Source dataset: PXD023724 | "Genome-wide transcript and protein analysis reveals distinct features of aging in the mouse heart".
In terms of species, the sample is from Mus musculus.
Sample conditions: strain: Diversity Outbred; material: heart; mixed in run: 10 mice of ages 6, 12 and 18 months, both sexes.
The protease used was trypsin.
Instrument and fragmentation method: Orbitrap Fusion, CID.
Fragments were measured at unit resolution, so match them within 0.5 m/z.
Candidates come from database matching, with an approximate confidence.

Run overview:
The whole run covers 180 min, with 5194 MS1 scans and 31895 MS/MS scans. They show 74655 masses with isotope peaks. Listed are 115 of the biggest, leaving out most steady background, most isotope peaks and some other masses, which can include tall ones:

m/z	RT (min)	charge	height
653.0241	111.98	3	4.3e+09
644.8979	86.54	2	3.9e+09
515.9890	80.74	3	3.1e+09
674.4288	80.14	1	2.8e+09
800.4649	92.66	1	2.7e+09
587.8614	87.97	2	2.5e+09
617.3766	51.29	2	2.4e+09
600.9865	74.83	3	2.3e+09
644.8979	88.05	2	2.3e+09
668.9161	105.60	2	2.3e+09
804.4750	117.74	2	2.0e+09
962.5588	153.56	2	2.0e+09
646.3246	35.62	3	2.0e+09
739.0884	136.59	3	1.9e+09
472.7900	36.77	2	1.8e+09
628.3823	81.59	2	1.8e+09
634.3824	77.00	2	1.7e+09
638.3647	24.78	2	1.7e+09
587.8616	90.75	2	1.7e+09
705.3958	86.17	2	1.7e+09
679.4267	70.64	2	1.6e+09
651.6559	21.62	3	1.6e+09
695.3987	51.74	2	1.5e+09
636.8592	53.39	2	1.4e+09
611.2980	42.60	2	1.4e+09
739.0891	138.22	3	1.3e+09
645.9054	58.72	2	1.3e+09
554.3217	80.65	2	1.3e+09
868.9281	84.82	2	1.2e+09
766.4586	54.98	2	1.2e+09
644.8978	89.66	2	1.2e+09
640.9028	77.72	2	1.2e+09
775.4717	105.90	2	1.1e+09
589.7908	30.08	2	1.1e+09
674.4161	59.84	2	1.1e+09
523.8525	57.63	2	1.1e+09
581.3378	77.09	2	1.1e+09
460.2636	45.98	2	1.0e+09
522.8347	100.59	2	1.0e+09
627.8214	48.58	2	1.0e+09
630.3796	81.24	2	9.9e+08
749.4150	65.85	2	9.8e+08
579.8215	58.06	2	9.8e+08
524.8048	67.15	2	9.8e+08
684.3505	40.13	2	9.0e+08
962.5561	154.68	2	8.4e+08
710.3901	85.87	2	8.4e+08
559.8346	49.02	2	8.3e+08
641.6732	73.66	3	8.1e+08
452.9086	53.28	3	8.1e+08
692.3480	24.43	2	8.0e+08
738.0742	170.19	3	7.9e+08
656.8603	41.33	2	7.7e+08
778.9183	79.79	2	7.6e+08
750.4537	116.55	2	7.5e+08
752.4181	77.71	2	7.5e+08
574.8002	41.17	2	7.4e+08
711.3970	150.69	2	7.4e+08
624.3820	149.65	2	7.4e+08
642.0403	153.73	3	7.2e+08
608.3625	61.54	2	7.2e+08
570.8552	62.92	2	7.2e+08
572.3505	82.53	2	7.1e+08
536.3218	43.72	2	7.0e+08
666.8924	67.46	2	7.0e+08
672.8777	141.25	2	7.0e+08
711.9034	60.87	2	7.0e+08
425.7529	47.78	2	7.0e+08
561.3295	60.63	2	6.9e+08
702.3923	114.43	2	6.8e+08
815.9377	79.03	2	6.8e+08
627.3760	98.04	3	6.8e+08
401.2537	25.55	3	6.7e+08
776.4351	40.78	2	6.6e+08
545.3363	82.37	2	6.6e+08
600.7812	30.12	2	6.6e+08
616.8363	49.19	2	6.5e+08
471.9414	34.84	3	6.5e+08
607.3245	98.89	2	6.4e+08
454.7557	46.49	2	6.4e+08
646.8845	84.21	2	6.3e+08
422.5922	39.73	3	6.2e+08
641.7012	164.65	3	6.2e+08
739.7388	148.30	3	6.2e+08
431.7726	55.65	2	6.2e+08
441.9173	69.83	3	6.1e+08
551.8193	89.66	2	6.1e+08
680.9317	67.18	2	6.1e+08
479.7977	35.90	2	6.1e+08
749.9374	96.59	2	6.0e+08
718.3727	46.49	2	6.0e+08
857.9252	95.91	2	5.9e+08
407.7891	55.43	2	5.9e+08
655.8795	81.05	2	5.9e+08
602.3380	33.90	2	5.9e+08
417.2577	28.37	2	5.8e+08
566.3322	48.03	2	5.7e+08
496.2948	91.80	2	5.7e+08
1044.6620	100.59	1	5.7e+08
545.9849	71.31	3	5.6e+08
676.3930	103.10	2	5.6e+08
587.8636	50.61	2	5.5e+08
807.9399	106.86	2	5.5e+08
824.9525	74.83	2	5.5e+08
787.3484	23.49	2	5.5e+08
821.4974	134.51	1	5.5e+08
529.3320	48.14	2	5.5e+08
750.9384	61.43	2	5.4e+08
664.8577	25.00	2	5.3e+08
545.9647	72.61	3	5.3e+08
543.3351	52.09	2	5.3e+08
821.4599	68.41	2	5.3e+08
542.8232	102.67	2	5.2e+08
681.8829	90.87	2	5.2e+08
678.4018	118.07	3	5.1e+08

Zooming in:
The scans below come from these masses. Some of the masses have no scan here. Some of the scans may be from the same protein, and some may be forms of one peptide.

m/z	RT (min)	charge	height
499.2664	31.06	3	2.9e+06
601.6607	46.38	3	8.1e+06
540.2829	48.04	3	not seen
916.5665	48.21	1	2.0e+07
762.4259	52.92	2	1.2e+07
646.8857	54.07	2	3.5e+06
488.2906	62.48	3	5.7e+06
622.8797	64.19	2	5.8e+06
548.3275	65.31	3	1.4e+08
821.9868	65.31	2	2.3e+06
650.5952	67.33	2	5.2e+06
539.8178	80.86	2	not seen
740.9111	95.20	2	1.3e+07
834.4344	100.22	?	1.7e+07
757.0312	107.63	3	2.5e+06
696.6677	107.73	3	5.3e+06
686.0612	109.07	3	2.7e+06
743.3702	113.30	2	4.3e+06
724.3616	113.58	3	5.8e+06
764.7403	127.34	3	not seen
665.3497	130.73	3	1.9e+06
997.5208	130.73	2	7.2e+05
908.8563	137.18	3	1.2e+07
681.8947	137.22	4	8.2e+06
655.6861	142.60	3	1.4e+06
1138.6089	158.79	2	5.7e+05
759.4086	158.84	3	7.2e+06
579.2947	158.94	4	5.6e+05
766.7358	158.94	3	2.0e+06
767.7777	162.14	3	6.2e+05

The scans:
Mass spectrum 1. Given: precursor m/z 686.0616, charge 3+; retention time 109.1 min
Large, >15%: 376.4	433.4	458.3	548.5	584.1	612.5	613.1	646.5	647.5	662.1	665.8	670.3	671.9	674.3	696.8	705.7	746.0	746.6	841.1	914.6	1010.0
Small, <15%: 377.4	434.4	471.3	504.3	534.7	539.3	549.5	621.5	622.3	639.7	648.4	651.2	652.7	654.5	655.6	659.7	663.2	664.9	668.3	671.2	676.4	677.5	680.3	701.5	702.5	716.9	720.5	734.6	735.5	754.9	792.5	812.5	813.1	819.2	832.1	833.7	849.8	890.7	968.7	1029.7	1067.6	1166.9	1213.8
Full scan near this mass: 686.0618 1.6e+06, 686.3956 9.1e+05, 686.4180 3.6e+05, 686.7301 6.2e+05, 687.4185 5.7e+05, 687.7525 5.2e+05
Annotation: 376.4 (y1); 433.4 (y2); 548.5 (y3); 734.6 (y5); 833.7 (y6); 890.7 (y7); 701.5 (b5); 968.7 (b8); 1067.6 (b9); 534.7 (b9 2+); 1166.9 (b10); 584.1 (b10 2+); 662.1 (b12 2+); 812.5 (b15 2+); 841.1 (b16 2+); 746.0 (b14-H2O 2+); 832.1 (b16-H2O 2+); 612.5 (b11 2+ or b4-H2O); 680.3 (prec-H2O 3+); 377.4 (y1 M+1); 434.4 (y2 M+1); 549.5 (y3 M+1)
Proposed sequence: (tmt)-DEVGAPGIVVGVSVDGK(tmt)
Match probability: 0.99

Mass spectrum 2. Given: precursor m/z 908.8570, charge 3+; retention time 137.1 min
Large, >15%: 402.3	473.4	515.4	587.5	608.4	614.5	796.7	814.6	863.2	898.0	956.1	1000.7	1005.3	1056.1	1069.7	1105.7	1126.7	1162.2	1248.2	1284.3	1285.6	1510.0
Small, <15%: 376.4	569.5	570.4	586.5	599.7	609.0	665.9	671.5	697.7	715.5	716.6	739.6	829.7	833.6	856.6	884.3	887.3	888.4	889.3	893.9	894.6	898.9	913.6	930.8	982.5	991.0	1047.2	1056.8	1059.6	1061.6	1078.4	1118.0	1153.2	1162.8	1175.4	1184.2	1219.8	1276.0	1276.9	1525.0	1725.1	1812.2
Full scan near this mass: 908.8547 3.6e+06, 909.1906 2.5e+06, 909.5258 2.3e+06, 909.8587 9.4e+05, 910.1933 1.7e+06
Annotation: 376.4 (y1); 473.4 (y2); 587.5 (y3); 716.6 (y4); 829.7 (y5); 930.8 (y6); 1059.6 (y7); 608.4 (y8 2+); 665.9 (y9 2+); 1725.1 (y13); 863.2 (y13 2+); 1812.2 (y14); 956.1 (y15 2+); 1056.1 (y17 2+); 1105.7 (y18 2+); 1162.2 (y19 2+); 1219.8 (y20 2+); 402.3 (b2); 515.4 (b3); 614.5 (b4); 715.5 (b5); 814.6 (b6); 913.6 (b7); 1000.7 (b8); 1510.0 (b13); 833.6 (b14 2+); 1005.3 (b17 2+); 1069.7 (b18 2+); 1126.7 (b19 2+); 1175.4 (b20 2+); 569.5 (y3-H2O); 1047.2 (y17-H2O 2+); 796.7 (b6-H2O); 586.5 (a4); 1118.0 (b19-H2O 2+ or b19-NH3 2+)
Proposed sequence: (tmt)-GDIVTVVSPALLDRETLENPK(tmt)
Match probability: 0.99

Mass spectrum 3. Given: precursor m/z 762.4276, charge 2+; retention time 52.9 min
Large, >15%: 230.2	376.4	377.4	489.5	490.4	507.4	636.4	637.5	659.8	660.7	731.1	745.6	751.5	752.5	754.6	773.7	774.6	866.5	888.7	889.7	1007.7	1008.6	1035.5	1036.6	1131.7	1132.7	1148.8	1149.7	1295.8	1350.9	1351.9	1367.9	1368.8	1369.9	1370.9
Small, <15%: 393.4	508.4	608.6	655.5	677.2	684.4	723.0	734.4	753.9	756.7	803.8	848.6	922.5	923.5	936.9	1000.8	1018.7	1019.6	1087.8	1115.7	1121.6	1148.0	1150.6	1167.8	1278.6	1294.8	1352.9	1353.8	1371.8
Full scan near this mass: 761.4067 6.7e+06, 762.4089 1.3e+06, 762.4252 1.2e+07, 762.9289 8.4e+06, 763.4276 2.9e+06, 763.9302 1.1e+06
Annotation: 376.4 (y1); 489.5 (y2); 659.8 (y4); 773.7 (y5); 888.7 (y6); 393.4 (b1); 507.4 (b2); 636.4 (b3); 751.5 (b4); 922.5 (b6); 1035.5 (b7); 1148.8 (b8); 756.7 (y5-NH3); 1000.8 (y7-NH3); 734.4 (b4-NH3); 848.6 (b5-NH3); 1018.7 (b7-NH3); 608.6 (a3); 1007.7 (a7); 1131.7 (y8 or b8-NH3); 377.4 (y1 M+1); 508.4 (b2 M+1); 752.5 (b4 M+1); 923.5 (b6 M+1); 1019.6 (b7-NH3 M+1)
Proposed sequence: (tmt)-YNEDNGIIK(tmt)
Match probability: 0.99

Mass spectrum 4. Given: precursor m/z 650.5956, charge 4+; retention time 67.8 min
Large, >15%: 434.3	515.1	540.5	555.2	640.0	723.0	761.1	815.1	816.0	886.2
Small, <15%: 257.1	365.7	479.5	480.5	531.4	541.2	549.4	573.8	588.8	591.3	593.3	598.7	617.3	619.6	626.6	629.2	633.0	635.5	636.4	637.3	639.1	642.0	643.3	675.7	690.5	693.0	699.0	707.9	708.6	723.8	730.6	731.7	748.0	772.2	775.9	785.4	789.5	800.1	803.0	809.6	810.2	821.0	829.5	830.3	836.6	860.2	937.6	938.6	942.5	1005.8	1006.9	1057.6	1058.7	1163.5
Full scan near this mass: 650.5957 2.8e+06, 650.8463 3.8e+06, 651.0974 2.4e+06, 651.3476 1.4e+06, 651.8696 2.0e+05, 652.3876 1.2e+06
Annotation: -
Proposed sequence: none found

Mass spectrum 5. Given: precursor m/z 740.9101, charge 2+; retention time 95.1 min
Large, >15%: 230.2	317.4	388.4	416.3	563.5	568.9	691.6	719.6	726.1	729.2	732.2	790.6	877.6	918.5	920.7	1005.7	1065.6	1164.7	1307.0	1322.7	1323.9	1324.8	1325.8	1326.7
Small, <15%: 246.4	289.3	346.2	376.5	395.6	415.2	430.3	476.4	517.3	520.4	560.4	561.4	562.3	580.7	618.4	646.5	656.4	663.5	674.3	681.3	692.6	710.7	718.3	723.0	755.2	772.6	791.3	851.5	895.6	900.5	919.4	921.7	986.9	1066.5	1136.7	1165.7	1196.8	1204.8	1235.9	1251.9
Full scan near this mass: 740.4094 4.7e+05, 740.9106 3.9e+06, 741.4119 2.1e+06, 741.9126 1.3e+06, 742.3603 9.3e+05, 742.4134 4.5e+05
Annotation: 246.4 (y2); 476.4 (y4); 790.6 (y7); 918.5 (y8); 1065.6 (y9); 1164.7 (y10); 317.4 (b1); 416.3 (b2); 563.5 (b3); 877.6 (b6); 1005.7 (b7); 1136.7 (b8); 1235.9 (b9); 1307.0 (b10); 900.5 (y8-H2O); 289.3 (a1); 388.4 (a2); 663.5 (a4); 674.3 (b4-NH3 or y6-NH3); 691.6 (y6 or b4); 732.2 (prec-H2O 2+); 919.4 (y8 M+1); 1066.5 (y9 M+1); 1165.7 (y10 M+1)
Proposed sequence: (tmt)-SVFQVSQMVAR
Match probability: 0.99

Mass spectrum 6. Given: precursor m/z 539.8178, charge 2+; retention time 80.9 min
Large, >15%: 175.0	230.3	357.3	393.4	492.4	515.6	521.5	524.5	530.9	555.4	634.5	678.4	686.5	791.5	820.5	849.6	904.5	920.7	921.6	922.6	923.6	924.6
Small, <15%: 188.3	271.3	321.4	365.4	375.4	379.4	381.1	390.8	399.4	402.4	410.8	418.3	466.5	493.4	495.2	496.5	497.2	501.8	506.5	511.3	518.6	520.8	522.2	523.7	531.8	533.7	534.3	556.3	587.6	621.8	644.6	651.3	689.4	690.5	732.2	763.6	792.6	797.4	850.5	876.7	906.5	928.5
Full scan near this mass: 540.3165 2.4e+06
Annotation: 555.4 (y5); 686.5 (y6); 393.4 (b1); 524.5 (b2); 678.4 (b4); 791.5 (b5); 904.5 (b6); 271.3 (y2-NH3); 506.5 (b2-H2O); 365.4 (a1); 530.9 (prec-H2O 2+); 556.3 (y5 M+1); 792.6 (b5 M+1)
Proposed sequence: (tmt)-YMPGLLR
Match probability: 0.99

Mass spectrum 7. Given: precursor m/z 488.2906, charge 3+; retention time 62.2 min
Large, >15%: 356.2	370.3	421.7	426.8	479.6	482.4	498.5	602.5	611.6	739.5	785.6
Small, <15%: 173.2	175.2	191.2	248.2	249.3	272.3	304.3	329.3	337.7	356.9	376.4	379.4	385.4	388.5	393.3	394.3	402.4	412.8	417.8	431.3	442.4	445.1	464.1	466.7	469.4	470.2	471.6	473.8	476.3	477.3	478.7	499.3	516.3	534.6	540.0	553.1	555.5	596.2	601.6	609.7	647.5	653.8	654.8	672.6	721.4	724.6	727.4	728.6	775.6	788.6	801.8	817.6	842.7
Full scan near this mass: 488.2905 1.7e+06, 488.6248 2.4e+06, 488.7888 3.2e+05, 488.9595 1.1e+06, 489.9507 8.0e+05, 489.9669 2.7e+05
Annotation: 175.2 (y1); 272.3 (y2); 385.4 (y3); 498.5 (y4); 611.6 (y5); 724.6 (y6); 431.3 (y7 2+); 602.5 (b3); 739.5 (b4); 370.3 (b4 2+); 426.8 (b5 2+); 540.0 (b7 2+); 469.4 (b2-H2O); 721.4 (b4-H2O); 482.4 (prec-H2O 3+); 470.2 (b2-H2O M+1); 499.3 (y4 M+1)
Proposed sequence: (tmt)-EQDHIIIIPR
Match probability: 0.99

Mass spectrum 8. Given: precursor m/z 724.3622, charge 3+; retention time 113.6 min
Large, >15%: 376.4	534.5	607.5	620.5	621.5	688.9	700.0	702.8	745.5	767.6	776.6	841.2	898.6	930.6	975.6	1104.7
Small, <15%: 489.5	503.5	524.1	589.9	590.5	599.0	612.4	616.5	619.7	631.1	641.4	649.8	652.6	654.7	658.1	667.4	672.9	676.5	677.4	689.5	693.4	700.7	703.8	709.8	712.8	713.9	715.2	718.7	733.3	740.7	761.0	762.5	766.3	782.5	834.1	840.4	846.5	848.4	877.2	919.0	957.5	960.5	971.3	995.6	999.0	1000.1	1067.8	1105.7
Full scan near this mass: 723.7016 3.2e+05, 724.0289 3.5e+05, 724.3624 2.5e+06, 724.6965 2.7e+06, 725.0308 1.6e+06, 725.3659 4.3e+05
Annotation: 376.4 (y1); 620.5 (y3); 767.6 (y4); 930.6 (y5); 534.5 (y6 2+); 599.0 (y7 2+); 503.5 (b2); 616.5 (b3); 745.5 (b4); 846.5 (b5); 975.6 (b6); 1104.7 (b7); 621.5 (b8 2+); 702.8 (b9 2+); 776.6 (b10 2+); 841.2 (b11 2+); 898.6 (b12 2+); 612.4 (b8-H2O 2+); 1105.7 (b7 M+1)
Proposed sequence: (tmt)-SWIETEEHYFEDK(tmt)
Match probability: 0.99

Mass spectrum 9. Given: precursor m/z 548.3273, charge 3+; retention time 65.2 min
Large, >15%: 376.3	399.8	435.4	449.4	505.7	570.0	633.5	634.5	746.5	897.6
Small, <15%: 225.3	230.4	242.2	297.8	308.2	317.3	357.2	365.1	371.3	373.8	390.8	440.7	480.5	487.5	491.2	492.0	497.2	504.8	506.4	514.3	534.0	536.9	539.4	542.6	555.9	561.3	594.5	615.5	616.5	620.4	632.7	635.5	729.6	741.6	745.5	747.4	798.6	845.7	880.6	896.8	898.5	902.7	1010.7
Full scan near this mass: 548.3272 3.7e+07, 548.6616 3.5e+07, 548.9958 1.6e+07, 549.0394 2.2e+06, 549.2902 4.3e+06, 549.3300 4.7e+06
Annotation: 376.3 (y1); 633.5 (y3); 317.3 (y3 2+); 746.5 (y4); 373.8 (y4 2+); 845.7 (y5); 902.7 (y6); 480.5 (b2); 594.5 (b3); 297.8 (b3 2+); 741.6 (b4); 371.3 (b4 2+); 798.6 (b5); 399.8 (b5 2+); 897.6 (b6); 449.4 (b6 2+); 1010.7 (b7); 505.7 (b7 2+); 570.0 (b8 2+); 615.5 (y3-H2O); 616.5 (y3-NH3); 729.6 (y4-NH3); 542.6 (prec-H2O 3+); 747.4 (y4 M+1); 898.5 (b6 M+1)
Proposed sequence: (tmt)-IHNFGVIQEK(tmt)
Match probability: 0.99

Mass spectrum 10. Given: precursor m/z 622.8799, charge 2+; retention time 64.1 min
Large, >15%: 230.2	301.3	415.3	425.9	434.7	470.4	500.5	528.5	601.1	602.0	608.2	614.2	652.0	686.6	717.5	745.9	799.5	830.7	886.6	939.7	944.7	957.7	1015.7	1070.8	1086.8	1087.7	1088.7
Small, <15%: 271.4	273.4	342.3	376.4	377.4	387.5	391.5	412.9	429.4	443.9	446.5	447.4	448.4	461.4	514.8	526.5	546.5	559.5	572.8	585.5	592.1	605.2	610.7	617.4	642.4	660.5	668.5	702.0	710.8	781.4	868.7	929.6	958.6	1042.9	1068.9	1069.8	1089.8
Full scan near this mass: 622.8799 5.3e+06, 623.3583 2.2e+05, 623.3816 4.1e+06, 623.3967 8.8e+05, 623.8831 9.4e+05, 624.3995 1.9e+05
Annotation: 446.5 (y4); 559.5 (y5); 660.5 (y6); 717.5 (y7); 830.7 (y8); 944.7 (y9); 301.3 (b1); 415.3 (b2); 528.5 (b3); 585.5 (b4); 686.6 (b5); 799.5 (b6); 886.6 (b7); 957.7 (b8); 1070.8 (b9); 342.3 (y3-NH3); 429.4 (y4-NH3); 642.4 (y6-H2O); 668.5 (b5-H2O); 939.7 (b8-H2O); 273.4 (a1); 387.5 (a2); 500.5 (a3); 929.6 (a8); 271.4 (y5-H2O 2+ or y2-NH3); 614.2 (prec-H2O 2+); 958.6 (b8 M+1)
Proposed sequence: (tmt)-ANIGTISAIR
Match probability: 0.99

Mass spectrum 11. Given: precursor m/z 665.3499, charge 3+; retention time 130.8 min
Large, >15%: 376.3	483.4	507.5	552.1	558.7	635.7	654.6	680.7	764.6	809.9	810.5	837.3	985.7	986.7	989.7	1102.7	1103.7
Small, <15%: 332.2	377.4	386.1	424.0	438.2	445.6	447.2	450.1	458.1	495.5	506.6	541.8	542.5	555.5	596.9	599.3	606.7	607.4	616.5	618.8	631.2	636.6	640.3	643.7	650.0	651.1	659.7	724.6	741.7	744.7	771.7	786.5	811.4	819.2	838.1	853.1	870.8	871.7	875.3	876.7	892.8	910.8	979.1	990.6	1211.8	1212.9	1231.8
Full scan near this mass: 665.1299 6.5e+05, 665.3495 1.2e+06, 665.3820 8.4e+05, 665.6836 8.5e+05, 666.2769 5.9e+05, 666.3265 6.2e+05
Annotation: 376.3 (y1); 507.5 (y2); 635.7 (y3); 764.6 (y4); 892.8 (y5); 447.2 (y5 2+); 640.3 (y8 2+); 876.7 (b5); 989.7 (b6); 495.5 (b6 2+); 1102.7 (b7); 552.1 (b7 2+); 680.7 (b9 2+); 744.7 (b10 2+); 809.9 (b11 2+ or y11-H2O 2+); 659.7 (prec-H2O 3+); 377.4 (y1 M+1); 636.6 (y3 M+1); 990.6 (b6 M+1)
Proposed sequence: (tmt)-EDLEC(cam)LIQEQMK(tmt)
Match probability: 0.95

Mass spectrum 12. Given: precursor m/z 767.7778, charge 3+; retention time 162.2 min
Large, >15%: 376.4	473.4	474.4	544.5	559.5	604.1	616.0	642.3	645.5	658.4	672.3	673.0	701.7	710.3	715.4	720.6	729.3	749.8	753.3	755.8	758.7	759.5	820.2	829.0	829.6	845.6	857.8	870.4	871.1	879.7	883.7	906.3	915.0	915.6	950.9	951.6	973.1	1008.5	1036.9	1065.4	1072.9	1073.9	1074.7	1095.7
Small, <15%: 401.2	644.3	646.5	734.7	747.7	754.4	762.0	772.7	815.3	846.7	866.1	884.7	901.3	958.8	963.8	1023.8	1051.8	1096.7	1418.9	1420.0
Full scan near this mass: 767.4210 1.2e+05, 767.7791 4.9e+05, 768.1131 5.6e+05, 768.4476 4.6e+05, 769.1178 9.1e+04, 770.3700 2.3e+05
Annotation: -
Proposed sequence: none found

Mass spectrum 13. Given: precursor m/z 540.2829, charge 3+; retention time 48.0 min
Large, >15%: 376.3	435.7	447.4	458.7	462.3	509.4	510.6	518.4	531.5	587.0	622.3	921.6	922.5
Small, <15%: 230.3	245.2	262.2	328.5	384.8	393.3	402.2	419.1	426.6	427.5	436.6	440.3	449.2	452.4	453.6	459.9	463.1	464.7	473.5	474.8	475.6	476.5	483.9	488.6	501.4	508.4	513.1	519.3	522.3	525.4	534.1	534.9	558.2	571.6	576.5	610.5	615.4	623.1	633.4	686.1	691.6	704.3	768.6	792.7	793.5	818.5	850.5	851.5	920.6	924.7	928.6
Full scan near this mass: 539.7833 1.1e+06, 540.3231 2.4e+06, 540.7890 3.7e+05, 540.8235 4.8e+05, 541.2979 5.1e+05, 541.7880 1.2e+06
Annotation: 376.3 (y1); 447.4 (y2); 576.5 (y3); 691.6 (y4); 851.5 (y5); 531.5 (y7 2+); 558.2 (b3); 768.6 (b5); 384.8 (b5 2+); 928.6 (b6); 464.7 (b6 2+); 587.0 (b8 2+); 622.3 (b9 2+); 522.3 (b7 2+ or y7-H2O 2+)
Proposed sequence: (tmt)-APC(cam)PLC(cam)DEAK(tmt)
Match probability: 0.99

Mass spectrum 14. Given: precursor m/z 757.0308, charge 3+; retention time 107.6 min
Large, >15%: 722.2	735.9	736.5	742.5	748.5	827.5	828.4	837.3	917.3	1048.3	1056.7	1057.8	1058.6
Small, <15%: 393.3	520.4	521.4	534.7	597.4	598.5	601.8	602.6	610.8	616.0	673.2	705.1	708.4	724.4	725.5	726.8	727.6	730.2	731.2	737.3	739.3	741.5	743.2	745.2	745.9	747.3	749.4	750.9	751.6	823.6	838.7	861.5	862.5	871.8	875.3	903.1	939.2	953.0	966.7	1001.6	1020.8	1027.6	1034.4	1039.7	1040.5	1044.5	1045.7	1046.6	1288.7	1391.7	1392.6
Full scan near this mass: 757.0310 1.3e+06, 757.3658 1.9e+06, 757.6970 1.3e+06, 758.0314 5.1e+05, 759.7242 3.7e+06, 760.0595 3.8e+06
Annotation: -
Proposed sequence: not identified

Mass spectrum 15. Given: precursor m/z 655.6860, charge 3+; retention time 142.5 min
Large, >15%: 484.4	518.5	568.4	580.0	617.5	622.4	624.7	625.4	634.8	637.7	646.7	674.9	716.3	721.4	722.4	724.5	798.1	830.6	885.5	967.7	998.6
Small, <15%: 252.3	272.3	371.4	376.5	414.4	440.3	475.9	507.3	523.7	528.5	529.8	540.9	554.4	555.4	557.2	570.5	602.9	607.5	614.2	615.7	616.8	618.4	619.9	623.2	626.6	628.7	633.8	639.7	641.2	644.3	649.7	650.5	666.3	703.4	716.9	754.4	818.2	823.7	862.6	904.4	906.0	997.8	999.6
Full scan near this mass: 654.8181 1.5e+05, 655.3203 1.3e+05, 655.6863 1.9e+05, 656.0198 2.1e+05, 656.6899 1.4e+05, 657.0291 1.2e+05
Annotation: 272.3 (y2); 371.4 (y3); 518.5 (y4); 617.5 (y5); 830.6 (y7); 967.7 (y8); 484.4 (y8 2+); 540.9 (y9 2+); 622.4 (y10 2+); 818.2 (y13 2+); 607.5 (b3); 722.4 (b4); 885.5 (b5); 998.6 (b6); 568.4 (b7 2+); 625.4 (b8 2+); 674.9 (b9 2+); 724.5 (b10 2+); 798.1 (b11 2+); 618.4 (y5 M+1); 999.6 (b6 M+1)
Proposed sequence: (tmt)-TFEDYLHNVVFVPR
Match probability: 0.99

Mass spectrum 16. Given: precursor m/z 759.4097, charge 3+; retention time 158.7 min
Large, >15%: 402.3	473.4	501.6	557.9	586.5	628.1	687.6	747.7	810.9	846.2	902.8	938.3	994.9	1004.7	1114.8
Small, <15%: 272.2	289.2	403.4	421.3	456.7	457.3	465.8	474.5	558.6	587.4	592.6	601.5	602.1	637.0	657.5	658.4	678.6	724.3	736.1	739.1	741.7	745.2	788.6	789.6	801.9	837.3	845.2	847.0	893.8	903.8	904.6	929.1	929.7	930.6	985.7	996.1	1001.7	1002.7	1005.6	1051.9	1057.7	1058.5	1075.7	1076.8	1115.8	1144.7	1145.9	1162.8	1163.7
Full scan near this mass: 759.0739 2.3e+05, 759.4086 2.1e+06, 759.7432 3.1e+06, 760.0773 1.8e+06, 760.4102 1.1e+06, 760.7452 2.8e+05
Annotation: 289.2 (y2); 402.3 (y3); 473.4 (y4); 586.5 (y5); 657.5 (y6); 788.6 (y7); 1004.7 (y9); 1075.7 (y10); 1162.8 (y11); 930.6 (b8); 465.8 (b8 2+); 1001.7 (b9); 501.6 (b9 2+); 1114.8 (b10); 557.9 (b10 2+); 601.5 (b11 2+); 637.0 (b12 2+); 687.6 (b13 2+); 745.2 (b14 2+); 810.9 (b15 2+); 846.2 (b16 2+); 902.8 (b17 2+); 938.3 (b18 2+); 994.9 (b19 2+); 1057.7 (y10-H2O); 1144.7 (y11-H2O); 592.6 (b11-H2O 2+); 628.1 (b12-H2O 2+); 678.6 (b13-H2O 2+); 929.1 (b18-H2O 2+); 403.4 (y3 M+1); 474.5 (y4 M+1); 587.4 (y5 M+1); 658.4 (y6 M+1); 789.6 (y7 M+1); 1002.7 (b9 M+1); 1005.6 (y9 M+1); 1076.8 (y10 M+1); 1115.8 (b10 M+1); 1145.9 (y11-H2O M+1); 1163.7 (y11 M+1)
Proposed sequence: (tmt)-AAASLDTAALSATDMALALNR
Match probability: 0.99

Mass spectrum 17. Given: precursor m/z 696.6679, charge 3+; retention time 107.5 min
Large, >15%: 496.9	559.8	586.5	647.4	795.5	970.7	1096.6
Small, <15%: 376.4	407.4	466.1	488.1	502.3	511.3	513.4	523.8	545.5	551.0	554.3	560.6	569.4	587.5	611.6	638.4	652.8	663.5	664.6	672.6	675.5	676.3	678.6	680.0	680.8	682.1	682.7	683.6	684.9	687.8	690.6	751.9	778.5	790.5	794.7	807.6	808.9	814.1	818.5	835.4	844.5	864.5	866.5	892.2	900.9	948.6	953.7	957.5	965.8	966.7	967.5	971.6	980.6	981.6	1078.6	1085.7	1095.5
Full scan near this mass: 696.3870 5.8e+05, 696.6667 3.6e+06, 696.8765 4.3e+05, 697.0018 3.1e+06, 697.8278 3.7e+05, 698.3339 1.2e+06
Annotation: 586.5 (y5); 496.9 (y9 2+); 554.3 (y10 2+); 647.4 (y12 2+); 814.1 (y15 2+); 864.5 (y16 2+); 795.5 (b5); 981.6 (b7); 1096.6 (b8); 751.9 (b12 2+); 808.9 (b13 2+); 844.5 (b14 2+); 900.9 (b15 2+); 957.5 (b16 2+); 545.5 (y10-H2O 2+); 587.5 (y5 M+1)
Proposed sequence: (tmt)-MTAFDADDPATDNALLR plus a sodium ion in place of a proton (+21.982 Da), site not determined
Match probability: 0.90

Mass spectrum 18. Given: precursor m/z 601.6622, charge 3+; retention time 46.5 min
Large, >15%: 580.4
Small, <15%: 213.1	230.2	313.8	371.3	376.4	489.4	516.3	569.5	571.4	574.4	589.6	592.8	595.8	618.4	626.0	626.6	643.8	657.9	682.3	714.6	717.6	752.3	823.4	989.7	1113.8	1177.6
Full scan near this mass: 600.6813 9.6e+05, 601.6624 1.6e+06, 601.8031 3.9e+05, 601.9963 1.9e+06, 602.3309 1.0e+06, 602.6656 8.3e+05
Annotation: 376.4 (y1); 489.4 (y2); 313.8 (y3 2+); 618.4 (b4); 1177.6 (b9); 589.6 (b9 2+); 657.9 (b10 2+); 714.6 (b11 2+); 580.4 (b9-H2O 2+); 595.8 (prec-H2O 3+)
Proposed sequence: (tmt)-AAM(ox)VVSEEDHLK(tmt)
Match probability: 0.99

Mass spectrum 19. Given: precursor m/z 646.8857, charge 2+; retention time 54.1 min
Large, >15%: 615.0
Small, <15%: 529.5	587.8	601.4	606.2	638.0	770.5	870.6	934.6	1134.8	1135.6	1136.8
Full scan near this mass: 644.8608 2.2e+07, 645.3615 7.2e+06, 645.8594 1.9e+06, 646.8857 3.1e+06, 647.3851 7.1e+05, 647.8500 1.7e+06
Annotation: 770.5 (b5); 638.0 (prec-H2O 2+)
Proposed sequence: (tmt)-EGLLQM(ox)K(tmt)
Match probability: 0.90

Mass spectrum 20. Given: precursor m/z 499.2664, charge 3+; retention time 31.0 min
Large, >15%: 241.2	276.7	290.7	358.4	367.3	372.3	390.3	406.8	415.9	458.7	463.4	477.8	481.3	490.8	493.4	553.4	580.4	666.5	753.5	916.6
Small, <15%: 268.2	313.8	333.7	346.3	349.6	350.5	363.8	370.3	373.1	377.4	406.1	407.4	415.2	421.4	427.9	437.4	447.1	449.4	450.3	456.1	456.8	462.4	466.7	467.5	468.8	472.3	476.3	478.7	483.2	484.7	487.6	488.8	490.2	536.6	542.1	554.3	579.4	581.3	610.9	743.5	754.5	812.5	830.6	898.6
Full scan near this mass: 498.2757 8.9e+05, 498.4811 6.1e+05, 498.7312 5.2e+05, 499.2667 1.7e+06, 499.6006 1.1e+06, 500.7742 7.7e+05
Annotation: 390.3 (y3); 553.4 (y4); 666.5 (y5); 753.5 (y6); 377.4 (y6 2+); 916.6 (y7); 458.7 (y7 2+); 367.3 (b1); 481.3 (b2); 241.2 (b2 2+); 580.4 (b3); 290.7 (b3 2+); 743.5 (b4); 830.6 (b5); 415.9 (b5 2+); 472.3 (b6 2+); 610.9 (b8 2+); 812.5 (b5-H2O); 406.8 (b5-H2O 2+); 372.3 (b4 2+ or y3-H2O); 463.4 (b2-H2O or b6-H2O 2+); 493.4 (prec-H2O 3+); 554.3 (y4 M+1); 581.3 (b3 M+1); 754.5 (y6 M+1)
Proposed sequence: (tmt)-HNVYSIYNTR
Match probability: 0.99

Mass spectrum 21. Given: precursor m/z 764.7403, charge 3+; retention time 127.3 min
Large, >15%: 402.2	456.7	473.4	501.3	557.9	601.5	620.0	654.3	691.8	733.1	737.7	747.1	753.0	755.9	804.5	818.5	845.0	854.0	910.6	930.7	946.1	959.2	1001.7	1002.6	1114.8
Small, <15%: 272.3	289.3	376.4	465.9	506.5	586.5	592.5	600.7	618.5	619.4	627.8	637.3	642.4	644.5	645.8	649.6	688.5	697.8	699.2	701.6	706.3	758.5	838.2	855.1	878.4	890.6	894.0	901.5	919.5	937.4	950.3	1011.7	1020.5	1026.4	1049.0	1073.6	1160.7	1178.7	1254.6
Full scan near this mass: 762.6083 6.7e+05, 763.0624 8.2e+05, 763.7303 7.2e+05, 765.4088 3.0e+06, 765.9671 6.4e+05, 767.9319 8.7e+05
Compared with scan 16, this peptide measures about 15.99 Da heavier. Shared peaks include that scan's b9, b10, b10 2+, b11 2+, y2, y3, y4 and y5. Moved by the same mass, divided by the ion's charge: scan 16's b15 2+ to 818.5, b16 2+ to 854.0, b17 2+ to 910.6, b18 2+ to 946.1, b19 2+ to 1002.6.
Annotation: 289.3 (y2); 402.2 (y3); 473.4 (y4); 586.5 (y5); 804.5 (y7); 919.5 (y8); 1020.5 (y9); 1178.7 (y11); 758.5 (b6); 930.7 (b8); 1001.7 (b9); 1114.8 (b10); 557.9 (b10 2+); 601.5 (b11 2+); 818.5 (b15 2+); 854.0 (b16 2+); 910.6 (b17 2+); 946.1 (b18 2+); 1002.6 (b19 2+); 272.3 (y2-NH3); 592.5 (b11-H2O 2+); 901.5 (y8-H2O or b17-H2O 2+)
Proposed sequence: (tmt)-AAASLDTAALSATDM(ox)ALALNR
Match probability: 0.99

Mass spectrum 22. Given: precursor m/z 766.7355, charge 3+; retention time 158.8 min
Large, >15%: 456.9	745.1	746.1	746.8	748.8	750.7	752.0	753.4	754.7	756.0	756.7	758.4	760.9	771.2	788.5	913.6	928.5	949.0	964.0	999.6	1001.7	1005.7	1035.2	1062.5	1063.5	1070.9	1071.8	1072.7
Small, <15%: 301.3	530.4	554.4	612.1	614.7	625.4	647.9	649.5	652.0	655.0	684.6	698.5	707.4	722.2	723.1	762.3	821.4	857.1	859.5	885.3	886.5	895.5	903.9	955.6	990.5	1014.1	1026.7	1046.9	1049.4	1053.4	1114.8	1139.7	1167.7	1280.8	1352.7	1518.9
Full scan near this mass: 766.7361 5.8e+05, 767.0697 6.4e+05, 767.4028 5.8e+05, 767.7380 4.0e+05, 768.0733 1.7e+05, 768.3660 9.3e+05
Compared with scan 16, the neutral mass is about 21.98 Da heavier. Recurring here: scan 16's b9, b10 and y7. Shifted by that mass, divided by the ion's charge: that scan's b14 2+ to 756.0, b15 2+ to 821.4, b16 2+ to 857.1, b17 2+ to 913.6, b18 2+ to 949.0.
Annotation: 788.5 (y7); 1026.7 (y9); 649.5 (y12 2+); 771.2 (y15 2+); 885.3 (y17 2+); 928.5 (y18 2+); 964.0 (y19 2+); 999.6 (y20 2+); 301.3 (b1); 530.4 (b4); 758.4 (b6); 859.5 (b7); 1001.7 (b9); 1114.8 (b10); 756.0 (b14 2+); 821.4 (b15 2+); 857.1 (b16 2+); 913.6 (b17 2+); 949.0 (b18 2+); 1005.7 (b19 2+); 1062.5 (b20 2+); 625.4 (b5-H2O); 760.9 (prec-H2O 3+)
Proposed sequence: (tmt)-AAASLDTAALSATDMALALNR plus a sodium ion in place of a proton (+21.982 Da), site not determined
Match probability: 0.90

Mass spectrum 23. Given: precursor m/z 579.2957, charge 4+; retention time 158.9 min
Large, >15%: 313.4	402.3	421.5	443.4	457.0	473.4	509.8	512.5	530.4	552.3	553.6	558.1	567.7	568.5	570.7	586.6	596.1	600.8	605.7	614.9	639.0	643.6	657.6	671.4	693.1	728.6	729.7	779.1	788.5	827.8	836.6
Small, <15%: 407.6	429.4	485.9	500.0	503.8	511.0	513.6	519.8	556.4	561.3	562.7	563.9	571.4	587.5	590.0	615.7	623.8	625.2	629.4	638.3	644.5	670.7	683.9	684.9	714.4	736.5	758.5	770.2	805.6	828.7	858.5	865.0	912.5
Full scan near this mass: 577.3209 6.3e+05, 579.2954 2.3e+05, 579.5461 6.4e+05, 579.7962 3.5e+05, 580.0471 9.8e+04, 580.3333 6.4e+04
Relative to scan 16, the neutral mass is about 37.95 Da heavier. Recurring here: that scan's b10 2+, y3, y4, y5 and y7. Shifted by that mass, divided by the ion's charge: scan 16's b16 2+ to 865.0.
Annotation: 402.3 (y3); 473.4 (y4); 586.6 (y5); 788.5 (y7); 600.8 (y11 2+); 693.1 (y13 2+); 728.6 (y14 2+); 779.1 (y15 2+); 836.6 (y16 2+); 443.4 (b3); 530.4 (b4); 643.6 (b5); 758.5 (b6); 558.1 (b10 2+); 865.0 (b16 2+); 657.6 (y12 2+ or y6); 912.5 (b8-H2O or b17-H2O 2+)
Proposed sequence: (tmt)-AAASLDTAALSATDMALALNR and a calcium ion in place of two protons (+37.947 Da), position not fixed by the fragments
Match probability: 0.90

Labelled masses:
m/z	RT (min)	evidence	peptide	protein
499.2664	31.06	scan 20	(tmt)-HNVYSIYNTR	Ryr2
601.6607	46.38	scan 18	(tmt)-AAM(ox)VVSEEDHLK(tmt)	Ryr2
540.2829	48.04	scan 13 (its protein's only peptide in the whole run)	(tmt)-APC(cam)PLC(cam)DEAK(tmt)	Glutaredoxin-like protein C5orf63 homolog (Q9CWB7) (rests on one peptide)
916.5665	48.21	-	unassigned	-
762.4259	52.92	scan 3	(tmt)-YNEDNGIIK(tmt)	Rpl4
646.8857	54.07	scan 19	(tmt)-EGLLQM(ox)K(tmt)	Ryr2 (or a close relative)
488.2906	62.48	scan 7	(tmt)-EQDHIIIIPR	Add3 (or a close relative)
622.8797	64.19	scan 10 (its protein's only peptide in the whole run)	(tmt)-ANIGTISAIR	Perm1 (rests on one peptide)
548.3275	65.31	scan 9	(tmt)-IHNFGVIQEK(tmt)	Acadvl
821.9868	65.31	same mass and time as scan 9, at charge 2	(tmt)-IHNFGVIQEK(tmt)	Acadvl
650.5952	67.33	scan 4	unassigned	-
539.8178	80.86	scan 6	(tmt)-YMPGLLR	Ryr2
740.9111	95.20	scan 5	(tmt)-SVFQVSQMVAR	Cbr2
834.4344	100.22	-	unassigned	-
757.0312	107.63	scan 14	unassigned	-
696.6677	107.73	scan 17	(tmt)-MTAFDADDPATDNALLR with a sodium ion in place of a proton (+21.982 Da) (unlocalised)	Cdh13
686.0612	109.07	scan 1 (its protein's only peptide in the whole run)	(tmt)-DEVGAPGIVVGVSVDGK(tmt)	Lactb (rests on one peptide)
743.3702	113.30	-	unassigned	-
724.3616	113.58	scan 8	(tmt)-SWIETEEHYFEDK(tmt)	Ryr2
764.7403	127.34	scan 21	(tmt)-AAASLDTAALSATDM(ox)ALALNR	Ryr2
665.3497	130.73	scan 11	(tmt)-EDLEC(cam)LIQEQMK(tmt)	Add3 (or a close relative)
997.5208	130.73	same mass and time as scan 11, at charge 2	(tmt)-EDLEC(cam)LIQEQMK(tmt)	Add3 (or a close relative)
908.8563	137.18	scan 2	(tmt)-GDIVTVVSPALLDRETLENPK(tmt)	Cdh13
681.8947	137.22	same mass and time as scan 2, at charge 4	(tmt)-GDIVTVVSPALLDRETLENPK(tmt)	Cdh13
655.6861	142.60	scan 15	(tmt)-TFEDYLHNVVFVPR	Insr
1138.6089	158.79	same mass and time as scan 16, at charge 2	(tmt)-AAASLDTAALSATDMALALNR	Ryr2
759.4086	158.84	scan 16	(tmt)-AAASLDTAALSATDMALALNR	Ryr2
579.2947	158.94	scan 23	(tmt)-AAASLDTAALSATDMALALNR, carrying a calcium ion in place of two protons (+37.947 Da) at an undetermined site	Ryr2
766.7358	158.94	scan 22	(tmt)-AAASLDTAALSATDMALALNR with a sodium ion in place of a proton (+21.982 Da) (unlocalised)	Ryr2
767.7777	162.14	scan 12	unassigned	-

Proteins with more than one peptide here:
- Scans 2 and 17: 2 peptides of Cadherin-13 (Cdh13, Q9WTR5). These scans cover residues 267-283 and 306-326 of its 714 residues.
- Scans 6, 8, 16, 18, 19, 20, 21, 22 and 23: 6 peptides of Ryanodine receptor 2 (Ryr2, E9Q401). These scans cover residues 1694-1700, 1890-1896, 2497-2517, 3177-3186, 3329-3340 and 3626-3638 of its 4966 residues. 1 of the peptides could also come from a close relative.
- Scans 7 and 11: 2 peptides of Isoform 1 of Gamma-adducin (Add3, Q9QYB5-2). These scans cover residues 69-80 and 168-177 of its 674 residues. Each could also come from a close relative.